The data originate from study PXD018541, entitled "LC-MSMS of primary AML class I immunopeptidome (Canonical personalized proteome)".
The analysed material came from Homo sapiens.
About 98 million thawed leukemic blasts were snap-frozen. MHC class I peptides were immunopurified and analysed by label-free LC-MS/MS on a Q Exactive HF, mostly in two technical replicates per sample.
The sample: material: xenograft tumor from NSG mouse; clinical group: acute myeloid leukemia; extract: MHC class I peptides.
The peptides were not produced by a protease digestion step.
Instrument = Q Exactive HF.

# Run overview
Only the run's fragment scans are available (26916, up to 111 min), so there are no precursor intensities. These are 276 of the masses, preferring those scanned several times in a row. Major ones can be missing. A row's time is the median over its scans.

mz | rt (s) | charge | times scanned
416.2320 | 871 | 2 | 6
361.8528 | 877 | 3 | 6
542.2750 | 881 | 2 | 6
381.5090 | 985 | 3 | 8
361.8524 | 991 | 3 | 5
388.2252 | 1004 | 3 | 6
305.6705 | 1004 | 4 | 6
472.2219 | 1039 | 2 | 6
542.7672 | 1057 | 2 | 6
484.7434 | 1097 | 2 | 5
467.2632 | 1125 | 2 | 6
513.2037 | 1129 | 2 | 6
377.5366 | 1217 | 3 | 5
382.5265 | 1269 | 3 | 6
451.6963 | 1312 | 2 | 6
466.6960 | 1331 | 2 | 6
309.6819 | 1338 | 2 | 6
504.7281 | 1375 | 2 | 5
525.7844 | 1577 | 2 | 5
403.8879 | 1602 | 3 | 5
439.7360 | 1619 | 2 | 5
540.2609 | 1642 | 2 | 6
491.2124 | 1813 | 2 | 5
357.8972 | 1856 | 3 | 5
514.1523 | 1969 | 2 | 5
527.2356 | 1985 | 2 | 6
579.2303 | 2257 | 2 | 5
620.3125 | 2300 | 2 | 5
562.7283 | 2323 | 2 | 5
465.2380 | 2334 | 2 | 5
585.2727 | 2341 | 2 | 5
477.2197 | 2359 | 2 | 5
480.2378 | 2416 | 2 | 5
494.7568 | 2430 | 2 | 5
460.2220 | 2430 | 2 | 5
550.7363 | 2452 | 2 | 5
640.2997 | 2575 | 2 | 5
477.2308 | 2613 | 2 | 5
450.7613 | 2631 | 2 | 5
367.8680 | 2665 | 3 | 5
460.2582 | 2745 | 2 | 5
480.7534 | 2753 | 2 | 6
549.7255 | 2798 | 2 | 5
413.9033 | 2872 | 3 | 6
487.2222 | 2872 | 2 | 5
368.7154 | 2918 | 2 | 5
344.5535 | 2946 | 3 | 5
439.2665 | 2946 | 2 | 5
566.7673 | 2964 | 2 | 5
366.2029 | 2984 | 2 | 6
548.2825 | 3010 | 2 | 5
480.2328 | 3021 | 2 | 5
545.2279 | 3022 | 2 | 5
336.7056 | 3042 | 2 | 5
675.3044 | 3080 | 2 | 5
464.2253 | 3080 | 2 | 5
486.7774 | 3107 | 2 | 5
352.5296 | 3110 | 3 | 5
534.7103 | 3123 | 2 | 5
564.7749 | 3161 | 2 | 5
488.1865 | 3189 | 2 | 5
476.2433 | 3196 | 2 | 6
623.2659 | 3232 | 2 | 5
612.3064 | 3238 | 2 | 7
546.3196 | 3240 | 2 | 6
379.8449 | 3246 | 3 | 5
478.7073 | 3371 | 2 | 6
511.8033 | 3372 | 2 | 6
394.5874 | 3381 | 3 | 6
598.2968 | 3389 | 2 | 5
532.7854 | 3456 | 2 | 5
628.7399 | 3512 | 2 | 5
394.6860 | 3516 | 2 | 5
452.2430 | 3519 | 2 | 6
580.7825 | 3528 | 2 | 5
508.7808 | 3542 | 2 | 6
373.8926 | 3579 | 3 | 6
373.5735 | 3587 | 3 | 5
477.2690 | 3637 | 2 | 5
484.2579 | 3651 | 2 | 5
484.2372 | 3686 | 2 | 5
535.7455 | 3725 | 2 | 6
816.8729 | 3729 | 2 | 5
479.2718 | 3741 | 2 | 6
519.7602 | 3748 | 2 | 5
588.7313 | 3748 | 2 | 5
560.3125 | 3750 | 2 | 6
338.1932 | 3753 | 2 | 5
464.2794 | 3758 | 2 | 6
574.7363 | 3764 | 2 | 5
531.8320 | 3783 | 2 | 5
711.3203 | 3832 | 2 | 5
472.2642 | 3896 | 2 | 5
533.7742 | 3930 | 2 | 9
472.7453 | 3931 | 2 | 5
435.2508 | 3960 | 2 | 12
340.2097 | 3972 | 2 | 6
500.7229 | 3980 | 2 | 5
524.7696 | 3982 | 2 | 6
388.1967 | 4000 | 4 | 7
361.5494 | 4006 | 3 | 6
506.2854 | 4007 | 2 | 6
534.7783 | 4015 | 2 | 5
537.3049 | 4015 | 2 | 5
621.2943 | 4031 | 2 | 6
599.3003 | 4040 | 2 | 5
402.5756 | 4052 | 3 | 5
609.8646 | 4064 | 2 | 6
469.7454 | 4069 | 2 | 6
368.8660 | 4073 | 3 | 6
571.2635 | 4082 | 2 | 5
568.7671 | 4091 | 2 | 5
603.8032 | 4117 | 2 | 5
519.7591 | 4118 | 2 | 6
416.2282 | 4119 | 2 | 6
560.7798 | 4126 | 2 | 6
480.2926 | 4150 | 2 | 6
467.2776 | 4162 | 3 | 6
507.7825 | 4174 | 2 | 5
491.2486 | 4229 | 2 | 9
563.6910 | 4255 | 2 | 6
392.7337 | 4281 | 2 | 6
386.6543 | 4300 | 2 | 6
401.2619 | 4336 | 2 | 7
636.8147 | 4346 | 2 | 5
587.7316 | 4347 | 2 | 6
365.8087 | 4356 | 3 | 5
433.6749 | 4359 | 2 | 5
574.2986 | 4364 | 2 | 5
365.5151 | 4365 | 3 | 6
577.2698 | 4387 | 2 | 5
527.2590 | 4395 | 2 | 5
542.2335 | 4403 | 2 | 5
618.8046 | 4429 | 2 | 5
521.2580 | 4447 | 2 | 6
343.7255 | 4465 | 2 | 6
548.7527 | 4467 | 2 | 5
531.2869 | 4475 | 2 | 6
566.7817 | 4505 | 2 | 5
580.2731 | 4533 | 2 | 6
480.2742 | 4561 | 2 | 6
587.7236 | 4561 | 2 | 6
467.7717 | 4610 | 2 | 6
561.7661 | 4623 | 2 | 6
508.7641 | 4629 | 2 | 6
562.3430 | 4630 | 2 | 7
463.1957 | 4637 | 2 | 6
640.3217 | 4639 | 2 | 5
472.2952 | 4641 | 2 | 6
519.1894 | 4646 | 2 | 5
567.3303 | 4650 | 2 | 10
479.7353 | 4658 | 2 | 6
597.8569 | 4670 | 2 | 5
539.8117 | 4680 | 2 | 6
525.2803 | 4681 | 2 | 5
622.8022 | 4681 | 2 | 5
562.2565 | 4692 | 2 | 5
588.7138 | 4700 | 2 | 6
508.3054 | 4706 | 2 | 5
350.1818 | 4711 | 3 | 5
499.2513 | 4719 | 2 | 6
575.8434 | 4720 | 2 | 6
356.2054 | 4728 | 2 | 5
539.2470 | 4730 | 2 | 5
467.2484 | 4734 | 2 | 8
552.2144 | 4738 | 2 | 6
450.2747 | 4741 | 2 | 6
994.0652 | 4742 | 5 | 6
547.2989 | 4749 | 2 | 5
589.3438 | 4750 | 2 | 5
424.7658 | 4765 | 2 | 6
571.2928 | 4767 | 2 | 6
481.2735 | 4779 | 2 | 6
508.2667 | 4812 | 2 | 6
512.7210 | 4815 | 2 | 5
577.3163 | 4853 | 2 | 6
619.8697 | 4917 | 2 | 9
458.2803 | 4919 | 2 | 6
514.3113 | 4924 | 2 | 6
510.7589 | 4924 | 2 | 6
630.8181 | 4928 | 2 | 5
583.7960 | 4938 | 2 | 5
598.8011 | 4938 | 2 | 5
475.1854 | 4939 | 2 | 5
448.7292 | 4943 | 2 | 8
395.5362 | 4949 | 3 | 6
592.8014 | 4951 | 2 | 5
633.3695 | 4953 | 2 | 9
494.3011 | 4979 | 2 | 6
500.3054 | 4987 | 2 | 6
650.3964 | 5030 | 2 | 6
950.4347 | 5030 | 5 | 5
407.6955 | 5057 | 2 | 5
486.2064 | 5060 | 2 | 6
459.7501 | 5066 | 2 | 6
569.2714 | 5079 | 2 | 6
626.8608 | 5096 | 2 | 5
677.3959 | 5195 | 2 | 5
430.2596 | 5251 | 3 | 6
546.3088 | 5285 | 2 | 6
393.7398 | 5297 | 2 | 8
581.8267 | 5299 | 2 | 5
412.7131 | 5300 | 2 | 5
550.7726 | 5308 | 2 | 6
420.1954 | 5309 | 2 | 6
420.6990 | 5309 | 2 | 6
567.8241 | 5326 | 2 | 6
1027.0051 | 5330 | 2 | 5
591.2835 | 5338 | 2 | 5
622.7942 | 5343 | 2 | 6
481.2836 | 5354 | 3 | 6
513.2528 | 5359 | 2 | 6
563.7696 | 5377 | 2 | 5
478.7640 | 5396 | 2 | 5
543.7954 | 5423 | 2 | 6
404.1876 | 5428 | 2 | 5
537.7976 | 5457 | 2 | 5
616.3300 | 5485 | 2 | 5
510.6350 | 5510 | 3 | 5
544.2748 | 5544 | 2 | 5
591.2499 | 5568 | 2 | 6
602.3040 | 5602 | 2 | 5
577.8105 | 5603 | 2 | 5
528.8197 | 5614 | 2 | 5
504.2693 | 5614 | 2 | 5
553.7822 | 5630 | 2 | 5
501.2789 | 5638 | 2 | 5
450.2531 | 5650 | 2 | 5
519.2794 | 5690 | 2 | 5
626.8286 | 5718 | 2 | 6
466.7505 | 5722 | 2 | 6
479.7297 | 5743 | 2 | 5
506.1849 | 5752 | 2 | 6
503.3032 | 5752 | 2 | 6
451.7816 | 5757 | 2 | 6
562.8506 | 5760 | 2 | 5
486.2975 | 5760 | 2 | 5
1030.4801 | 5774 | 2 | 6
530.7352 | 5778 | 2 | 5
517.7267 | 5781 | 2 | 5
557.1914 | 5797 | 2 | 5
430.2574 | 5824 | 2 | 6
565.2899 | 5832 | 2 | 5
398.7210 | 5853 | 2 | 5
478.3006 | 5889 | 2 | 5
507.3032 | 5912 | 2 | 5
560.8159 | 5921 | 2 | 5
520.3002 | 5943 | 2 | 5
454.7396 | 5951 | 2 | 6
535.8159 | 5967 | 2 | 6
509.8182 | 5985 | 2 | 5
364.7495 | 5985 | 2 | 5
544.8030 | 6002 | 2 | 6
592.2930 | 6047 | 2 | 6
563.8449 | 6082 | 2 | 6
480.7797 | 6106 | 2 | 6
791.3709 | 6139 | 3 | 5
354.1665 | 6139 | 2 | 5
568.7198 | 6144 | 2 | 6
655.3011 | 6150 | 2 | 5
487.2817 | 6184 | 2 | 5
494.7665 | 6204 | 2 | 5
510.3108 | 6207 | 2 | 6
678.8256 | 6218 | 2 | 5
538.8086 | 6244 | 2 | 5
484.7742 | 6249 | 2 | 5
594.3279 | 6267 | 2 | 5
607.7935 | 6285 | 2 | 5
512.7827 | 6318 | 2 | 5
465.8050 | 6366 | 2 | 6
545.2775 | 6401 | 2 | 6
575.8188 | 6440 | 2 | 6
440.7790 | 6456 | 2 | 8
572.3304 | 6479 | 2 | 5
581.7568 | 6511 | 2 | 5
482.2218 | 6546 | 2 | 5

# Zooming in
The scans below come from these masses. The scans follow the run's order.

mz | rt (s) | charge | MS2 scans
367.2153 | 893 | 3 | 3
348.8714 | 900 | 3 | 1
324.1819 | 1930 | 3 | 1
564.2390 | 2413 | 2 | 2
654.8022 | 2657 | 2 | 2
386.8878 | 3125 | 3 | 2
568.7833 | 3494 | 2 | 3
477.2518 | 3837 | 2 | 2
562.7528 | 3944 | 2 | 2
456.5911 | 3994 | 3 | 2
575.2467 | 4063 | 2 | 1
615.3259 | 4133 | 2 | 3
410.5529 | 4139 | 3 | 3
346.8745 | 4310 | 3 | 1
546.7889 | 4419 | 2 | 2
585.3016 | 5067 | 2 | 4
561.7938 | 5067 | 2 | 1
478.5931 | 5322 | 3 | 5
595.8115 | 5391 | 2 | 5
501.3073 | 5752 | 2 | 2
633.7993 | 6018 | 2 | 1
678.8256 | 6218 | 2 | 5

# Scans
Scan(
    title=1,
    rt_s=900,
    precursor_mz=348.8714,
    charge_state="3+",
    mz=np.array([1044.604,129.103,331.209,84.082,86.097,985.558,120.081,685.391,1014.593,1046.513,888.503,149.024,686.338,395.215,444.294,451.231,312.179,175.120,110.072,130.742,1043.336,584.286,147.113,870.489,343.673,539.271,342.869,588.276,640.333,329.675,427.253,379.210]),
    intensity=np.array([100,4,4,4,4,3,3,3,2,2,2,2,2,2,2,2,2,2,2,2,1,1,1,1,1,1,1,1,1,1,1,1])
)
Candidates:
1. RRNSSIVGR (confidence 90%)
Explained peaks: imm(L/I) = 86.097; y1 = 175.120; y3 = 331.209; precursor-H2O+++ = 342.869; b3 = 427.253; y4 = 444.294; b5-NH3 = 584.286; b8 = 870.489; y8 = 888.503; precursor = 1044.604

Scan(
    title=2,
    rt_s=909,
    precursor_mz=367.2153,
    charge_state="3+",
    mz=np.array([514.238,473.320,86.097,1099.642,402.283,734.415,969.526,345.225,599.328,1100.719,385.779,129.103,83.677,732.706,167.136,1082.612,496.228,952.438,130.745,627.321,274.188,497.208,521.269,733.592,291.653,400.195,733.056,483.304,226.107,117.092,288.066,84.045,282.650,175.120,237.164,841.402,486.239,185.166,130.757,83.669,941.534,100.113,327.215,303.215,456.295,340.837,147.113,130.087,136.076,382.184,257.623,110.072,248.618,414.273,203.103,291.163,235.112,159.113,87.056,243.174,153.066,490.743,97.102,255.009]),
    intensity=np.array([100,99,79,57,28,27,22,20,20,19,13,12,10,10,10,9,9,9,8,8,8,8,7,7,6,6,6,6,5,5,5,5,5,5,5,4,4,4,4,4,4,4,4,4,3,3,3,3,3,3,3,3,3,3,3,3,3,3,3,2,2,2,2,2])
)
Candidates:
1. ERNNIAVRK (confidence 99%)
Explained peaks: imm(E-H2O) = 84.045; imm(L/I) = 86.097; imm(N) = 87.056; y1-H2O = 129.103; y1-NH3 = 130.087; y1 = 147.113; y4++ = 237.164; b4-H2O++ = 248.618; b4++ = 257.623; y2 = 303.215; internal AVR = 327.215; b3-H2O = 382.184; b3 = 400.195; y3 = 402.283; y4-NH3 = 456.295; y4 = 473.320; a4 = 486.239; b4-H2O = 496.228; b4-NH3 = 497.208; b4 = 514.238; a5 = 599.328; b5 = 627.321; precursor = 1099.642

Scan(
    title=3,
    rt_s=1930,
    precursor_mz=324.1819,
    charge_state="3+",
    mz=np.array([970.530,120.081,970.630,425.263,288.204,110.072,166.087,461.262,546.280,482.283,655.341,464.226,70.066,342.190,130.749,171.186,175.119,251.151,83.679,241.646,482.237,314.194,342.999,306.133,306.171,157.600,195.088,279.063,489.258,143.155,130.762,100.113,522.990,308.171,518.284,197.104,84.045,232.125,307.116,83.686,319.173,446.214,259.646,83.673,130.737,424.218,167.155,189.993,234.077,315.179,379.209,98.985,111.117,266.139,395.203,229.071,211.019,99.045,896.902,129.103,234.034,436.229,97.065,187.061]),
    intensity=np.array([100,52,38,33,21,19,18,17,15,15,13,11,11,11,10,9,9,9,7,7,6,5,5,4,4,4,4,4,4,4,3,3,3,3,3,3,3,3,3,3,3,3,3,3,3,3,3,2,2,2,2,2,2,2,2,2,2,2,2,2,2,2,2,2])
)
Candidates:
1. GRGAFGHLR (confidence 99%)
Explained peaks: imm(H) = 110.072; imm(F) = 120.081; y1 = 175.119; b2-NH3 = 197.104; y4++ = 241.646; y2 = 288.204; internal GHL = 308.171; a4 = 314.194; y5++ = 315.179; b4 = 342.190; y7++ = 379.209; y3 = 425.263; a5 = 461.262; y4 = 482.283; b5 = 489.258; a6 = 518.284; b6 = 546.280; precursor = 970.530

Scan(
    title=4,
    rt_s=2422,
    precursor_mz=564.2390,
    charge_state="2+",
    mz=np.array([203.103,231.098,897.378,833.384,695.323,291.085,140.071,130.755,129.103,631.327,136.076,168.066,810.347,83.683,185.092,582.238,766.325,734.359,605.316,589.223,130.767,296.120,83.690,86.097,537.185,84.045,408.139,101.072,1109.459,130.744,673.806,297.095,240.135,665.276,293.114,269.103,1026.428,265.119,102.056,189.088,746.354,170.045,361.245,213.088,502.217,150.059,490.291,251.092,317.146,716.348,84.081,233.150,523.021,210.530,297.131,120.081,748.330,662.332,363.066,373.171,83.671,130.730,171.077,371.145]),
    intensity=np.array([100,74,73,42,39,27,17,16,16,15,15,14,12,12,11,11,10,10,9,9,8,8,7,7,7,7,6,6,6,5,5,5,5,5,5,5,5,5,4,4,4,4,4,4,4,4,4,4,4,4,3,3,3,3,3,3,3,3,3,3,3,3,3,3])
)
Candidates:
1. TESDIREM[Oxidation]M (confidence 98%)
Explained peaks: imm(E-H2O) = 84.045; imm(L/I) = 86.097; imm(E) = 102.056; y1 = 150.059; a2 = 203.103; b2-H2O = 213.088; b2 = 231.098; y2 = 297.095; y4 = 582.238; y5-CH4SO = 631.327; y5 = 695.323; y6-CH4SO = 746.354; y6 = 810.347; y7-CH4SO = 833.384; y7 = 897.378; y8 = 1026.428

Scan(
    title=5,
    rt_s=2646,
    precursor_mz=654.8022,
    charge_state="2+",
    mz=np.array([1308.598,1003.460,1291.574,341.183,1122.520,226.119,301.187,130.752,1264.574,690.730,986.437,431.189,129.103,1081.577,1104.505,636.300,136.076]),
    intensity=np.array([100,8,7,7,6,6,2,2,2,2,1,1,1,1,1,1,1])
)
Candidates:
1. REYPERGDTW (confidence 60%)
Explained peaks: imm(Y) = 136.076; b8-NH3 = 986.437; b8 = 1003.460; b9 = 1104.505; precursor = 1308.598

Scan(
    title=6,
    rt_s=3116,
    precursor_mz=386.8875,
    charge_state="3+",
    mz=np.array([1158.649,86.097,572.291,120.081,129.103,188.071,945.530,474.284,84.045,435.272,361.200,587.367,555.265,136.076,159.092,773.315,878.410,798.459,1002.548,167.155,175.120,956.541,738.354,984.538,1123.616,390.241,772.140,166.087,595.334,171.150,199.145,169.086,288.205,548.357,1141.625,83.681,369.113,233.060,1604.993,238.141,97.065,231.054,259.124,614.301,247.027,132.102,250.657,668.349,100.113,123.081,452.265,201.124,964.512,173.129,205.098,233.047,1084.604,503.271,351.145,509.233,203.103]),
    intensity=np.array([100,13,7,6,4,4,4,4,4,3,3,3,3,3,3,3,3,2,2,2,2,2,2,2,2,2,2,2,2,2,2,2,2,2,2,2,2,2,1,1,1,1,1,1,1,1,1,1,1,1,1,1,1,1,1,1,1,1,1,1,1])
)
Candidates:
1. GRSRDILWR (confidence 99%)
Explained peaks: imm(L/I) = 86.097; imm(W) = 159.092; y1 = 175.120; y2 = 361.200; y3 = 474.284; b5-NH3 = 555.265; b5 = 572.291; y4 = 587.367; b6-NH3 = 668.349; b7 = 798.459; y7 = 945.530; a8 = 956.541; b8 = 984.538; y8-NH3 = 1084.604; precursor = 1158.649

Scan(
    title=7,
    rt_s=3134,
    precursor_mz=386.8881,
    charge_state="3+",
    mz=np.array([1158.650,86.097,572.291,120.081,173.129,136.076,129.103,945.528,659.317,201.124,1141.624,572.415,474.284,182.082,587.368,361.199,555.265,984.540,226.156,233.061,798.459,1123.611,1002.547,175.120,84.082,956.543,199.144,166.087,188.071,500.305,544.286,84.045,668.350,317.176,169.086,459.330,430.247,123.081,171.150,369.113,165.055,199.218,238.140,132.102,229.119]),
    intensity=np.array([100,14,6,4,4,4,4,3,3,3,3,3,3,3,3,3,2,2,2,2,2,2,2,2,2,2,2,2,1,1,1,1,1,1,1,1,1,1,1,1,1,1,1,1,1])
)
The same precursor as scan 6 and at about the same time. The peaks in common include that scan's b5, b7, b8, y1, y2, y3, y4 and y7.
Candidates:
1. GRSRDILWR (confidence 99%)
Explained peaks: imm(L/I) = 86.097; y1 = 175.120; y2 = 361.199; y3 = 474.284; b5-NH3 = 555.265; b5 = 572.291; y4 = 587.368; b6-NH3 = 668.350; b7 = 798.459; y7 = 945.528; a8 = 956.543; b8 = 984.540; precursor = 1158.650

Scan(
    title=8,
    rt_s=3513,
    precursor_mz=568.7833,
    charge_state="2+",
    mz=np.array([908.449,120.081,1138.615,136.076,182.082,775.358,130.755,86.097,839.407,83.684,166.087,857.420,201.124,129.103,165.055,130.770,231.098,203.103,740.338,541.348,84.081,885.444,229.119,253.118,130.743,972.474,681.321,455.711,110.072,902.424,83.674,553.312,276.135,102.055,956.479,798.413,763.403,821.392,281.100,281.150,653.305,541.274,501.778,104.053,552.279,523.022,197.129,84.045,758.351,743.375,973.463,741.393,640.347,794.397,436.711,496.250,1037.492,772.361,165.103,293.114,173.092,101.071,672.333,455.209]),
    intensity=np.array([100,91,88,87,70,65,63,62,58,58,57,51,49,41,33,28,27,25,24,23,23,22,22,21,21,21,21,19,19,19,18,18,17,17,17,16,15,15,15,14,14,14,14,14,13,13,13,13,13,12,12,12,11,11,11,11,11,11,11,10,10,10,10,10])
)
Candidates:
1. VENIERETF (confidence 99%)
Explained peaks: imm(E-H2O) = 84.045; imm(L/I) = 86.097; imm(E) = 102.055; imm(F) = 120.081; y1 = 166.087; a2 = 201.124; b2 = 229.119; y4 = 552.279; y5 = 681.321; b6 = 741.393; y7 = 908.449; y8 = 1037.492

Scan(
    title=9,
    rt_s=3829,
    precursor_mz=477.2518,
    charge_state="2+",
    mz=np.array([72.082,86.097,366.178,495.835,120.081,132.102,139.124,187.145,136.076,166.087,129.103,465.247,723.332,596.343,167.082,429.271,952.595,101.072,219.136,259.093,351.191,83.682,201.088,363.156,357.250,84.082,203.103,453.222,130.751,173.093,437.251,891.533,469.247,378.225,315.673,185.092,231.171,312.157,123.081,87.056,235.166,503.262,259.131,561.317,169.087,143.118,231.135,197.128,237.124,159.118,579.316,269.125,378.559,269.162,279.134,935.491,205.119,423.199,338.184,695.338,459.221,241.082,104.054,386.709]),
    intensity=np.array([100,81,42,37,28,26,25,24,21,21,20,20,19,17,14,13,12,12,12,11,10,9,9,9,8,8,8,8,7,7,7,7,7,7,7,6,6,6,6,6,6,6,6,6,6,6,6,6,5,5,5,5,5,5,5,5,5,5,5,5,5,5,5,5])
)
Candidates:
1. EEVPPGNVL (confidence 98%)
Explained peaks: imm(V) = 72.082; imm(L/I) = 86.097; imm(N) = 87.056; y1 = 132.102; y2 = 231.171; b2-H2O = 241.082; b2 = 259.093; internal PGN = 269.125; internal PPGN = 366.178; internal PPGNV = 465.247; y6-NH3 = 579.316; y6 = 596.343; a7 = 695.338; b7 = 723.332

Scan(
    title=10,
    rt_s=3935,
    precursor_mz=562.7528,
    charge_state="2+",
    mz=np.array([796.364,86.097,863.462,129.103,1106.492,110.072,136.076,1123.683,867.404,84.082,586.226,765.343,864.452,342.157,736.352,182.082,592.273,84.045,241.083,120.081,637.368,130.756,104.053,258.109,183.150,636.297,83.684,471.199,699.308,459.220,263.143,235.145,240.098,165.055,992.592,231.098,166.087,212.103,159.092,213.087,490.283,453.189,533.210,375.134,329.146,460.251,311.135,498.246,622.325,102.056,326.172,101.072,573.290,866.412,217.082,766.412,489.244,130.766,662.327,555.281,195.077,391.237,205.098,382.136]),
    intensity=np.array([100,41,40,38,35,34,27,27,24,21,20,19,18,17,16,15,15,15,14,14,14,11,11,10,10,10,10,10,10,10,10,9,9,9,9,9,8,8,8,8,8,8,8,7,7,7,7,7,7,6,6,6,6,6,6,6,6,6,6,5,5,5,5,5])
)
Candidates:
1. QEAPIDEHW (confidence 99%)
Explained peaks: imm(E-H2O) = 84.045; imm(L/I) = 86.097; a1 = 101.072; imm(E) = 102.056; imm(H) = 110.072; imm(W) = 159.092; y1 = 205.098; b2-H2O = 240.098; b2-NH3 = 241.083; b2 = 258.109; b3-H2O = 311.135; internal PID = 326.172; b3 = 329.146; y2 = 342.157; internal DEH = 382.136; y3-H2O = 453.189; y3 = 471.199; y4 = 586.226; internal PIDEH = 592.273; b6-H2O = 636.297; y5 = 699.308; b7-H2O = 765.343; y6 = 796.364; y7 = 867.404

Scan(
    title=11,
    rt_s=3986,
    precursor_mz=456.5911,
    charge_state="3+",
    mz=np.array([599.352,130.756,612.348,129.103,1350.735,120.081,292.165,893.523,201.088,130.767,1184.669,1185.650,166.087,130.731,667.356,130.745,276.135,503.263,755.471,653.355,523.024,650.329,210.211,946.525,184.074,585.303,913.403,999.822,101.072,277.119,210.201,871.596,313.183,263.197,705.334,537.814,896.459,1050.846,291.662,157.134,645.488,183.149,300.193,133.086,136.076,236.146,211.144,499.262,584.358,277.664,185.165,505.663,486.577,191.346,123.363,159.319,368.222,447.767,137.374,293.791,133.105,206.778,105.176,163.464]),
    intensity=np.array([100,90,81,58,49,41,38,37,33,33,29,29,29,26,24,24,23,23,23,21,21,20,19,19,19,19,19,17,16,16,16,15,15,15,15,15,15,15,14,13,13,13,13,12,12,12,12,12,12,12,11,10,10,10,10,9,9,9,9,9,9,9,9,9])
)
Candidates:
1. KRWQAIYKQF (confidence 99%)
Explained peaks: imm(Q) = 101.072; imm(F) = 120.081; imm(Y) = 136.076; y1 = 166.087; b3++ = 236.146; y2-H2O = 276.135; y2-NH3 = 277.119; b4-NH3++ = 291.662; b8++ = 537.814; y4 = 585.303; b5-NH3 = 653.355; b7 = 946.525; b9-H2O = 1184.669; b9-NH3 = 1185.650

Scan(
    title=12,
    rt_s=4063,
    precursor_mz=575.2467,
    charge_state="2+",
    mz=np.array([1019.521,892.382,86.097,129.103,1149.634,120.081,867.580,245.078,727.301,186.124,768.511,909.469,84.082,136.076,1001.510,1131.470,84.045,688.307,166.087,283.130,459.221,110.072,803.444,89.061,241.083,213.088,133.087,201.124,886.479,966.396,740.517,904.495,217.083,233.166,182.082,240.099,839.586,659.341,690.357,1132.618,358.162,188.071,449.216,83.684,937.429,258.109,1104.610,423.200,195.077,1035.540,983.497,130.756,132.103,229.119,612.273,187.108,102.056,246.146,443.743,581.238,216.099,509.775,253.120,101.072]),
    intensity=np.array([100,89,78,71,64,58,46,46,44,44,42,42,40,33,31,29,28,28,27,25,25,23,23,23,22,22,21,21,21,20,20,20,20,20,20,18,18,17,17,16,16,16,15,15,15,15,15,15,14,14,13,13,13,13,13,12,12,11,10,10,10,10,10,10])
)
Candidates:
1. QEPDVHYDF (confidence 90%)
Explained peaks: imm(E-H2O) = 84.045; a1 = 101.072; imm(E) = 102.056; imm(H) = 110.072; imm(F) = 120.081; imm(Y) = 136.076; y1 = 166.087; b2-H2O = 240.099; b2-NH3 = 241.083; b2 = 258.109; internal PDVH = 449.216; y4 = 581.238; b6-H2O = 688.307; internal PDVHYD = 727.301; y7 = 892.382; b8-H2O = 966.396

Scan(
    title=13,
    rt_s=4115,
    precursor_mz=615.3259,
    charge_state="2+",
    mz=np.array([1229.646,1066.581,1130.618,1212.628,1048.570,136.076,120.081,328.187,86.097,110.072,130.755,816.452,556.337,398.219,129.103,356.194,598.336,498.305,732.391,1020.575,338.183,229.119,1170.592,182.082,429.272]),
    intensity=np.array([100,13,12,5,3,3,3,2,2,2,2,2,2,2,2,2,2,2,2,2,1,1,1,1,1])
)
Candidates:
1. RRLFPYSQY (confidence 60%)
Explained peaks: imm(L/I) = 86.097; imm(F) = 120.081; imm(Y) = 136.076; y1 = 182.082; b4-NH3 = 556.337; b6-NH3 = 816.452; a8 = 1020.575; b8 = 1048.570; precursor = 1229.646

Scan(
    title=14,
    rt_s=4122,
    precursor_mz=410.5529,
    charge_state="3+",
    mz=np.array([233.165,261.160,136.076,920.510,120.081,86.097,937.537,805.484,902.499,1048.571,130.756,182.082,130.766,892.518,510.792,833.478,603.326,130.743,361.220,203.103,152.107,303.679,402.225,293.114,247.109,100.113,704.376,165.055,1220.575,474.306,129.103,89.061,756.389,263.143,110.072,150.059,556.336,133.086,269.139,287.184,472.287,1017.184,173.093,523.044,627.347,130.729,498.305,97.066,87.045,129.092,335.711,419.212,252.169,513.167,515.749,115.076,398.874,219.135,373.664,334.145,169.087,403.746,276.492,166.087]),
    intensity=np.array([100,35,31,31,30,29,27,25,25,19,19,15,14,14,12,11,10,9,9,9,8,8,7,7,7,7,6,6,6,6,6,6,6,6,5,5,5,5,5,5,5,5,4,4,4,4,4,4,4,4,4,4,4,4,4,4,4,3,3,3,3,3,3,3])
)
Candidates:
1. RRLFPYSQY (confidence 99%)
Explained peaks: imm(L/I) = 86.097; imm(F) = 120.081; imm(Y) = 136.076; y1 = 182.082; b4++ = 287.184; y2-NH3 = 293.114; b5++ = 335.711; b4-NH3 = 556.336; a6 = 805.484; b6 = 833.478; a7 = 892.518; b7-H2O = 902.499; b7 = 920.510; b8 = 1048.571

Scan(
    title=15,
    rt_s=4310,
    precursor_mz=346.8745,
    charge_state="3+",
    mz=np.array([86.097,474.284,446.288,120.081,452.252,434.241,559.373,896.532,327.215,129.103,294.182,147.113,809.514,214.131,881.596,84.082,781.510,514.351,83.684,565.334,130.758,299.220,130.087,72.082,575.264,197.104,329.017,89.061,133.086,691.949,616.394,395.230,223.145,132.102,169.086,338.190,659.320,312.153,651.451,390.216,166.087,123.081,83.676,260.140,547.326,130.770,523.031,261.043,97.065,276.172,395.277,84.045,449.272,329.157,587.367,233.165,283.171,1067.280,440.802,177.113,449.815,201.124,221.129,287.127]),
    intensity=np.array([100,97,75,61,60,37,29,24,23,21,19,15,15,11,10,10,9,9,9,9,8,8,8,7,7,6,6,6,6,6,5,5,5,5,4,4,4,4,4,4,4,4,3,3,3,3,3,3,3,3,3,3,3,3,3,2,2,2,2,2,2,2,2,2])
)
Candidates:
1. GRIFIGTFK (confidence 99%)
Explained peaks: imm(K-NH3) = 84.082; imm(L/I) = 86.097; imm(F) = 120.081; y1-H2O = 129.103; y1-NH3 = 130.087; y1 = 147.113; b2-NH3 = 197.104; b2 = 214.131; y2-H2O = 276.172; y5++ = 283.171; y2 = 294.182; a3 = 299.220; b3 = 327.215; y3 = 395.230; y4-H2O = 434.241; a4 = 446.288; y4 = 452.252; b4 = 474.284; y5-H2O = 547.326; a5 = 559.373; y5 = 565.334; b5 = 587.367

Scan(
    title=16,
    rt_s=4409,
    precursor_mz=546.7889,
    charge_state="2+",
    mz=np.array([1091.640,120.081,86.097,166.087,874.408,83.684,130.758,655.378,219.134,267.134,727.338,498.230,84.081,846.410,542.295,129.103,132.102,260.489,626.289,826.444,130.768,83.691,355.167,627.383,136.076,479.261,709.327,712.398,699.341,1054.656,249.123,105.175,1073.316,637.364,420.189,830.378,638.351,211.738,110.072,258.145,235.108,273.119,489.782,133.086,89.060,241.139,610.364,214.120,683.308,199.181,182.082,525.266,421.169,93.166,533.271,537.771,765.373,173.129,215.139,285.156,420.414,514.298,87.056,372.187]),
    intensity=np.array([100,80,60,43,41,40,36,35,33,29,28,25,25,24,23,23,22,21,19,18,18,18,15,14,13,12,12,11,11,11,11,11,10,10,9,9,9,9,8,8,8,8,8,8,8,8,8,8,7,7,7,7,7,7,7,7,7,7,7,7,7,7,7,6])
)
Candidates:
1. KENGLIGNTF (confidence 99%)
Explained peaks: imm(K-NH3) = 84.081; imm(L/I) = 86.097; imm(N) = 87.056; imm(F) = 120.081; y1 = 166.087; y2-H2O = 249.123; b2 = 258.145; y2 = 267.134; internal GNT = 273.119; internal NGL = 285.156; b3 = 372.187; y4-H2O = 420.189; y4-NH3 = 421.169; a5 = 514.298; b5-NH3 = 525.266; y5-H2O = 533.271; b5 = 542.295; a6 = 627.383; b6-H2O = 637.364; b6-NH3 = 638.351; b6 = 655.378; b7 = 712.398; b8 = 826.444
Probable co-eluting peptide: REPDQTFSL, 2+, precursor 546.77. Ions: y1 = 132.102; y2 = 219.134; b4 = 498.230; b5 = 626.289; b6 = 727.338; b7 = 874.408

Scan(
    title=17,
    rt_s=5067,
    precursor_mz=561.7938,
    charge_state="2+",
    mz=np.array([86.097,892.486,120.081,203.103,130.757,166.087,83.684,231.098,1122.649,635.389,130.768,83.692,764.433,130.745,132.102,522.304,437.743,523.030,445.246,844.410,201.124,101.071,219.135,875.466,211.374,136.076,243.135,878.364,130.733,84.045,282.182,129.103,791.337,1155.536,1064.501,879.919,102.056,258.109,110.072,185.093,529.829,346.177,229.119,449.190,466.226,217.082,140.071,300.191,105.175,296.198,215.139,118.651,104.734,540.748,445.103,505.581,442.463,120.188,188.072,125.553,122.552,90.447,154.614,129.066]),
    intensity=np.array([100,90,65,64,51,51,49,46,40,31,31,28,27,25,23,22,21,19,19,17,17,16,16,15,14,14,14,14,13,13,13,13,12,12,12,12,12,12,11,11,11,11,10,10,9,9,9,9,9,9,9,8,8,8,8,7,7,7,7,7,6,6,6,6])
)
Candidates:
1. TEQEIRSLF (confidence 99%)
Explained peaks: imm(E-H2O) = 84.045; imm(L/I) = 86.097; imm(Q) = 101.071; imm(E) = 102.056; imm(F) = 120.081; y1 = 166.087; internal SL = 201.124; a2 = 203.103; internal EI-CO = 215.139; b2 = 231.098; internal EI = 243.135; internal EQ = 258.109; y7-H2O++ = 437.743; y4 = 522.304; y5 = 635.389; y6 = 764.433; b7 = 844.410; y7-NH3 = 875.466; y7 = 892.486

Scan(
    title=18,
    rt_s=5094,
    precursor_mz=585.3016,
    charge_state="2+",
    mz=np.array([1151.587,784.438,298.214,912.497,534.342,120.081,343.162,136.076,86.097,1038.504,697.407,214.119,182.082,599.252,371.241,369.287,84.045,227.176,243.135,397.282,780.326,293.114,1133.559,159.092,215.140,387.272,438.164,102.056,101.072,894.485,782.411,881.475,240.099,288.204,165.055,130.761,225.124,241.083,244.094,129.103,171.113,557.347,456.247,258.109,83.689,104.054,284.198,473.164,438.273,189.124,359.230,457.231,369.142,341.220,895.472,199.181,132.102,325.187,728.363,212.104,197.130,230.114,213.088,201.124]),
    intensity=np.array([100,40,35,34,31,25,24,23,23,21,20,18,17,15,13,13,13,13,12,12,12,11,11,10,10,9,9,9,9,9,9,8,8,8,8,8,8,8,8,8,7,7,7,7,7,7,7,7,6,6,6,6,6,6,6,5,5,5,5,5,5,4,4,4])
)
Candidates:
1. QEQSYFVRL (confidence 99%)
Explained peaks: imm(E-H2O) = 84.045; imm(L/I) = 86.097; a1 = 101.072; imm(E) = 102.056; imm(F) = 120.081; y1 = 132.102; imm(Y) = 136.076; a2 = 230.114; b2-H2O = 240.099; b2-NH3 = 241.083; b2 = 258.109; y2 = 288.204; b3-NH3 = 369.142; y3 = 387.272; y4 = 534.342; y5 = 697.407; y6 = 784.438; y7-H2O = 894.485; y7-NH3 = 895.472; y7 = 912.497; b8 = 1038.504

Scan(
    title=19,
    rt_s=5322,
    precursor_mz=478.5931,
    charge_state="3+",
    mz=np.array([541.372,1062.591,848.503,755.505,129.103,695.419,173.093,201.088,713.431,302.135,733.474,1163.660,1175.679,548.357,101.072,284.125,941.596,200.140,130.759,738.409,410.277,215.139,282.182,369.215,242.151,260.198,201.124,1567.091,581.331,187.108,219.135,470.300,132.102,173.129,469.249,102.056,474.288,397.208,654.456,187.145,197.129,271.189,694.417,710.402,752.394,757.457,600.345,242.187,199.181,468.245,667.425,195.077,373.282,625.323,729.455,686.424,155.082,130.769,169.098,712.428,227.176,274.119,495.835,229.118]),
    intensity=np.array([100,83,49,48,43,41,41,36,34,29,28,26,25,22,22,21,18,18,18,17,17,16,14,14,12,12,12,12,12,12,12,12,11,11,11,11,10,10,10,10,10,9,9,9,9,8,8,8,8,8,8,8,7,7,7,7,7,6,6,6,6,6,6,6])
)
Candidates:
1. EEIDVDGKFIRL (confidence 99%)
Explained peaks: a1 = 102.056; y1 = 132.102; y8++ = 474.288; y4 = 548.357; y6 = 733.474; y7 = 848.503; y9 = 1062.591; y10 = 1175.679
Probable co-eluting peptide: AETLPALKI, 2+, precursor 478.29. Ions: b2 = 201.088; y2 = 260.198; b3 = 302.135; y3 = 373.282; y5 = 541.372; y6 = 654.456; y7 = 755.505

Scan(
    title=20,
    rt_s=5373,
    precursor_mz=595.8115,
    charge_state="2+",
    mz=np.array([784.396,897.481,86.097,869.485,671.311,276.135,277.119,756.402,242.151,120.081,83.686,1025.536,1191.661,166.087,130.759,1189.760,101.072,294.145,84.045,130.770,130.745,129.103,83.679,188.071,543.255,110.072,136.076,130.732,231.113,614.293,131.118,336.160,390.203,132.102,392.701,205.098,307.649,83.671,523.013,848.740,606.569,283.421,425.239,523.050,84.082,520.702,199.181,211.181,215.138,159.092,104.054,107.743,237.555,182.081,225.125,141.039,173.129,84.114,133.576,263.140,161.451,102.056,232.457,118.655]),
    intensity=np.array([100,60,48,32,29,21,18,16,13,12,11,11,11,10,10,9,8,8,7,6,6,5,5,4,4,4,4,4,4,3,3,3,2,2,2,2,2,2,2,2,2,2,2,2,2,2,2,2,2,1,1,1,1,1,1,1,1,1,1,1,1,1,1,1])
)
Candidates:
1. REQEAGLLQF (confidence 99%)
Explained peaks: imm(E-H2O) = 84.045; imm(L/I) = 86.097; imm(Q) = 101.072; imm(E) = 102.056; imm(F) = 120.081; y1 = 166.087; internal LQ = 242.151; y2-H2O = 276.135; y2-NH3 = 277.119; y2 = 294.145; b5++ = 307.649; b6++ = 336.160; y3-NH3 = 390.203; b7++ = 392.701; b4 = 543.255; b5 = 614.293; b6 = 671.311; a7 = 756.402; b7 = 784.396; a8 = 869.485; b8 = 897.481; b9 = 1025.536

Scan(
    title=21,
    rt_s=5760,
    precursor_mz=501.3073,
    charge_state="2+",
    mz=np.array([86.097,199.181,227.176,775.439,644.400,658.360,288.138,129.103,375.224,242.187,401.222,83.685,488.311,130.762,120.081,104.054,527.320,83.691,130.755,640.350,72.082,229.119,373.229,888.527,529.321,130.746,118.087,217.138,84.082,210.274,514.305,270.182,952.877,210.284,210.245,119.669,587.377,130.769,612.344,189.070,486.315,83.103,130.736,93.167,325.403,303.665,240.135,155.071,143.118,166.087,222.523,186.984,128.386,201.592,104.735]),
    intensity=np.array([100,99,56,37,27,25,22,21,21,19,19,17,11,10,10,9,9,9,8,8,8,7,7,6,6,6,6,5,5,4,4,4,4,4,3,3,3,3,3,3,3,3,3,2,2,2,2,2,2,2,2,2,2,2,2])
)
Candidates:
1. ILMGVLKEV (confidence 99%)
Explained peaks: imm(V) = 72.082; imm(K-NH3) = 84.082; imm(L/I) = 86.097; imm(M) = 104.054; y1 = 118.087; internal MG = 189.070; a2 = 199.181; b2 = 227.176; y2-H2O = 229.119; internal LK = 242.187; internal GVL = 270.182; internal MGV = 288.138; y3 = 375.224; internal LMGV = 401.222; a5 = 486.315; y4 = 488.311; b5 = 514.305; y5 = 587.377; y6 = 644.400; y7 = 775.439; y8 = 888.527

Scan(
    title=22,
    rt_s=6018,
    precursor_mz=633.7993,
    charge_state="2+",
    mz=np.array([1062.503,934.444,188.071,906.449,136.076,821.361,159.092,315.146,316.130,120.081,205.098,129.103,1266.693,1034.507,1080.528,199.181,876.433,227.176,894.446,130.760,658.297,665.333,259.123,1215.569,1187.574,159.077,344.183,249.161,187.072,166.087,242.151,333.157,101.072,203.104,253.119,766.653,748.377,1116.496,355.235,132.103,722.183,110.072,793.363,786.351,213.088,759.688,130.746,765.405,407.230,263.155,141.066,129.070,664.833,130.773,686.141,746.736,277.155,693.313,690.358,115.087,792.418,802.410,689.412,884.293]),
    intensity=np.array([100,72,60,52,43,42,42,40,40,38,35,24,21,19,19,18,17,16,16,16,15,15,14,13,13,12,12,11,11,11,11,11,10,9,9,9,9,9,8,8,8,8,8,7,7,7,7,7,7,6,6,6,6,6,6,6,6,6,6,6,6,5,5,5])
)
Candidates:
1. GEWERYIQW (confidence 99%)
Explained peaks: imm(Q) = 101.072; imm(Y) = 136.076; a2 = 159.077; imm(W) = 159.092; b2 = 187.072; y1 = 205.098; internal IQ = 242.151; internal YI-CO = 249.161; internal YI = 277.155; y2-H2O = 315.146; y2-NH3 = 316.130; y2 = 333.157; b5 = 658.297; y5-NH3 = 748.377; y5 = 765.405; a6 = 793.363; b6 = 821.361; y6-H2O = 876.433; y6 = 894.446; a7 = 906.449; b7 = 934.444; a8 = 1034.507; b8 = 1062.503; y7 = 1080.528

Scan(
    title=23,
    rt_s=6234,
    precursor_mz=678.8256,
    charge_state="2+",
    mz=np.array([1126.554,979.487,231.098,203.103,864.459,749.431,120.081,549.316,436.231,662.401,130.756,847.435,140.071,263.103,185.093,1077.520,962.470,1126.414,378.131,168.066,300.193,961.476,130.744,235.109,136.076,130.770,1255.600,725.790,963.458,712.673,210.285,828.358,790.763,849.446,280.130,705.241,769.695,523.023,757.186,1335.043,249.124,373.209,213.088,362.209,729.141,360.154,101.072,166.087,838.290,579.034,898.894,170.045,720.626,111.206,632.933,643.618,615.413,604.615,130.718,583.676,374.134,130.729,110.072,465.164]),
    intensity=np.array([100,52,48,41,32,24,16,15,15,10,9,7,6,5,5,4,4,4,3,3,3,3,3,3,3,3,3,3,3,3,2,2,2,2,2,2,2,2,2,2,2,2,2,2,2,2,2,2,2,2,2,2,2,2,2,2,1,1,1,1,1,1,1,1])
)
Candidates:
1. TEFDDSLLRNF (confidence 99%)
Explained peaks: imm(F) = 120.081; y1 = 166.087; a2 = 203.103; b2-H2O = 213.088; b2 = 231.098; y2-NH3 = 263.103; y2 = 280.130; b3-H2O = 360.154; internal FDD = 378.131; y3 = 436.231; internal FDDS = 465.164; y4 = 549.316; y5 = 662.401; y6 = 749.431; y7-NH3 = 847.435; y7 = 864.459; y8-H2O = 961.476; y8 = 979.487; b9 = 1077.520; y9 = 1126.554; y10 = 1255.600

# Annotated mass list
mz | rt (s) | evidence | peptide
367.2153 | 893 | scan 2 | ERNNIAVRK
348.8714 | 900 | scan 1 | RRNSSIVGR
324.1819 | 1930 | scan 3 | GRGAFGHLR
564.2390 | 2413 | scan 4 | TESDIREM[Oxidation]M
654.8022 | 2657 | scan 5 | REYPERGDTW (uncertain)
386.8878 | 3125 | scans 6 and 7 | GRSRDILWR
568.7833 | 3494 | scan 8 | VENIERETF
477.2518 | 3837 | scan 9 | EEVPPGNVL
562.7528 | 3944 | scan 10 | QEAPIDEHW
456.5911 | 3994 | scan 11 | KRWQAIYKQF
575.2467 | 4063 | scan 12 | QEPDVHYDF
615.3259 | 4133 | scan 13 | RRLFPYSQY (uncertain)
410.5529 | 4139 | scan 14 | RRLFPYSQY
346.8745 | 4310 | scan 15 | GRIFIGTFK
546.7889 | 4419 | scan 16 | KENGLIGNTF
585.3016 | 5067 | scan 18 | QEQSYFVRL
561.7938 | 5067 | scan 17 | TEQEIRSLF
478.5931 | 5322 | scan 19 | EEIDVDGKFIRL
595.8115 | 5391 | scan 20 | REQEAGLLQF
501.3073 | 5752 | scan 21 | ILMGVLKEV
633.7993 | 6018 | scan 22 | GEWERYIQW
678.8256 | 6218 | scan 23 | TEFDDSLLRNF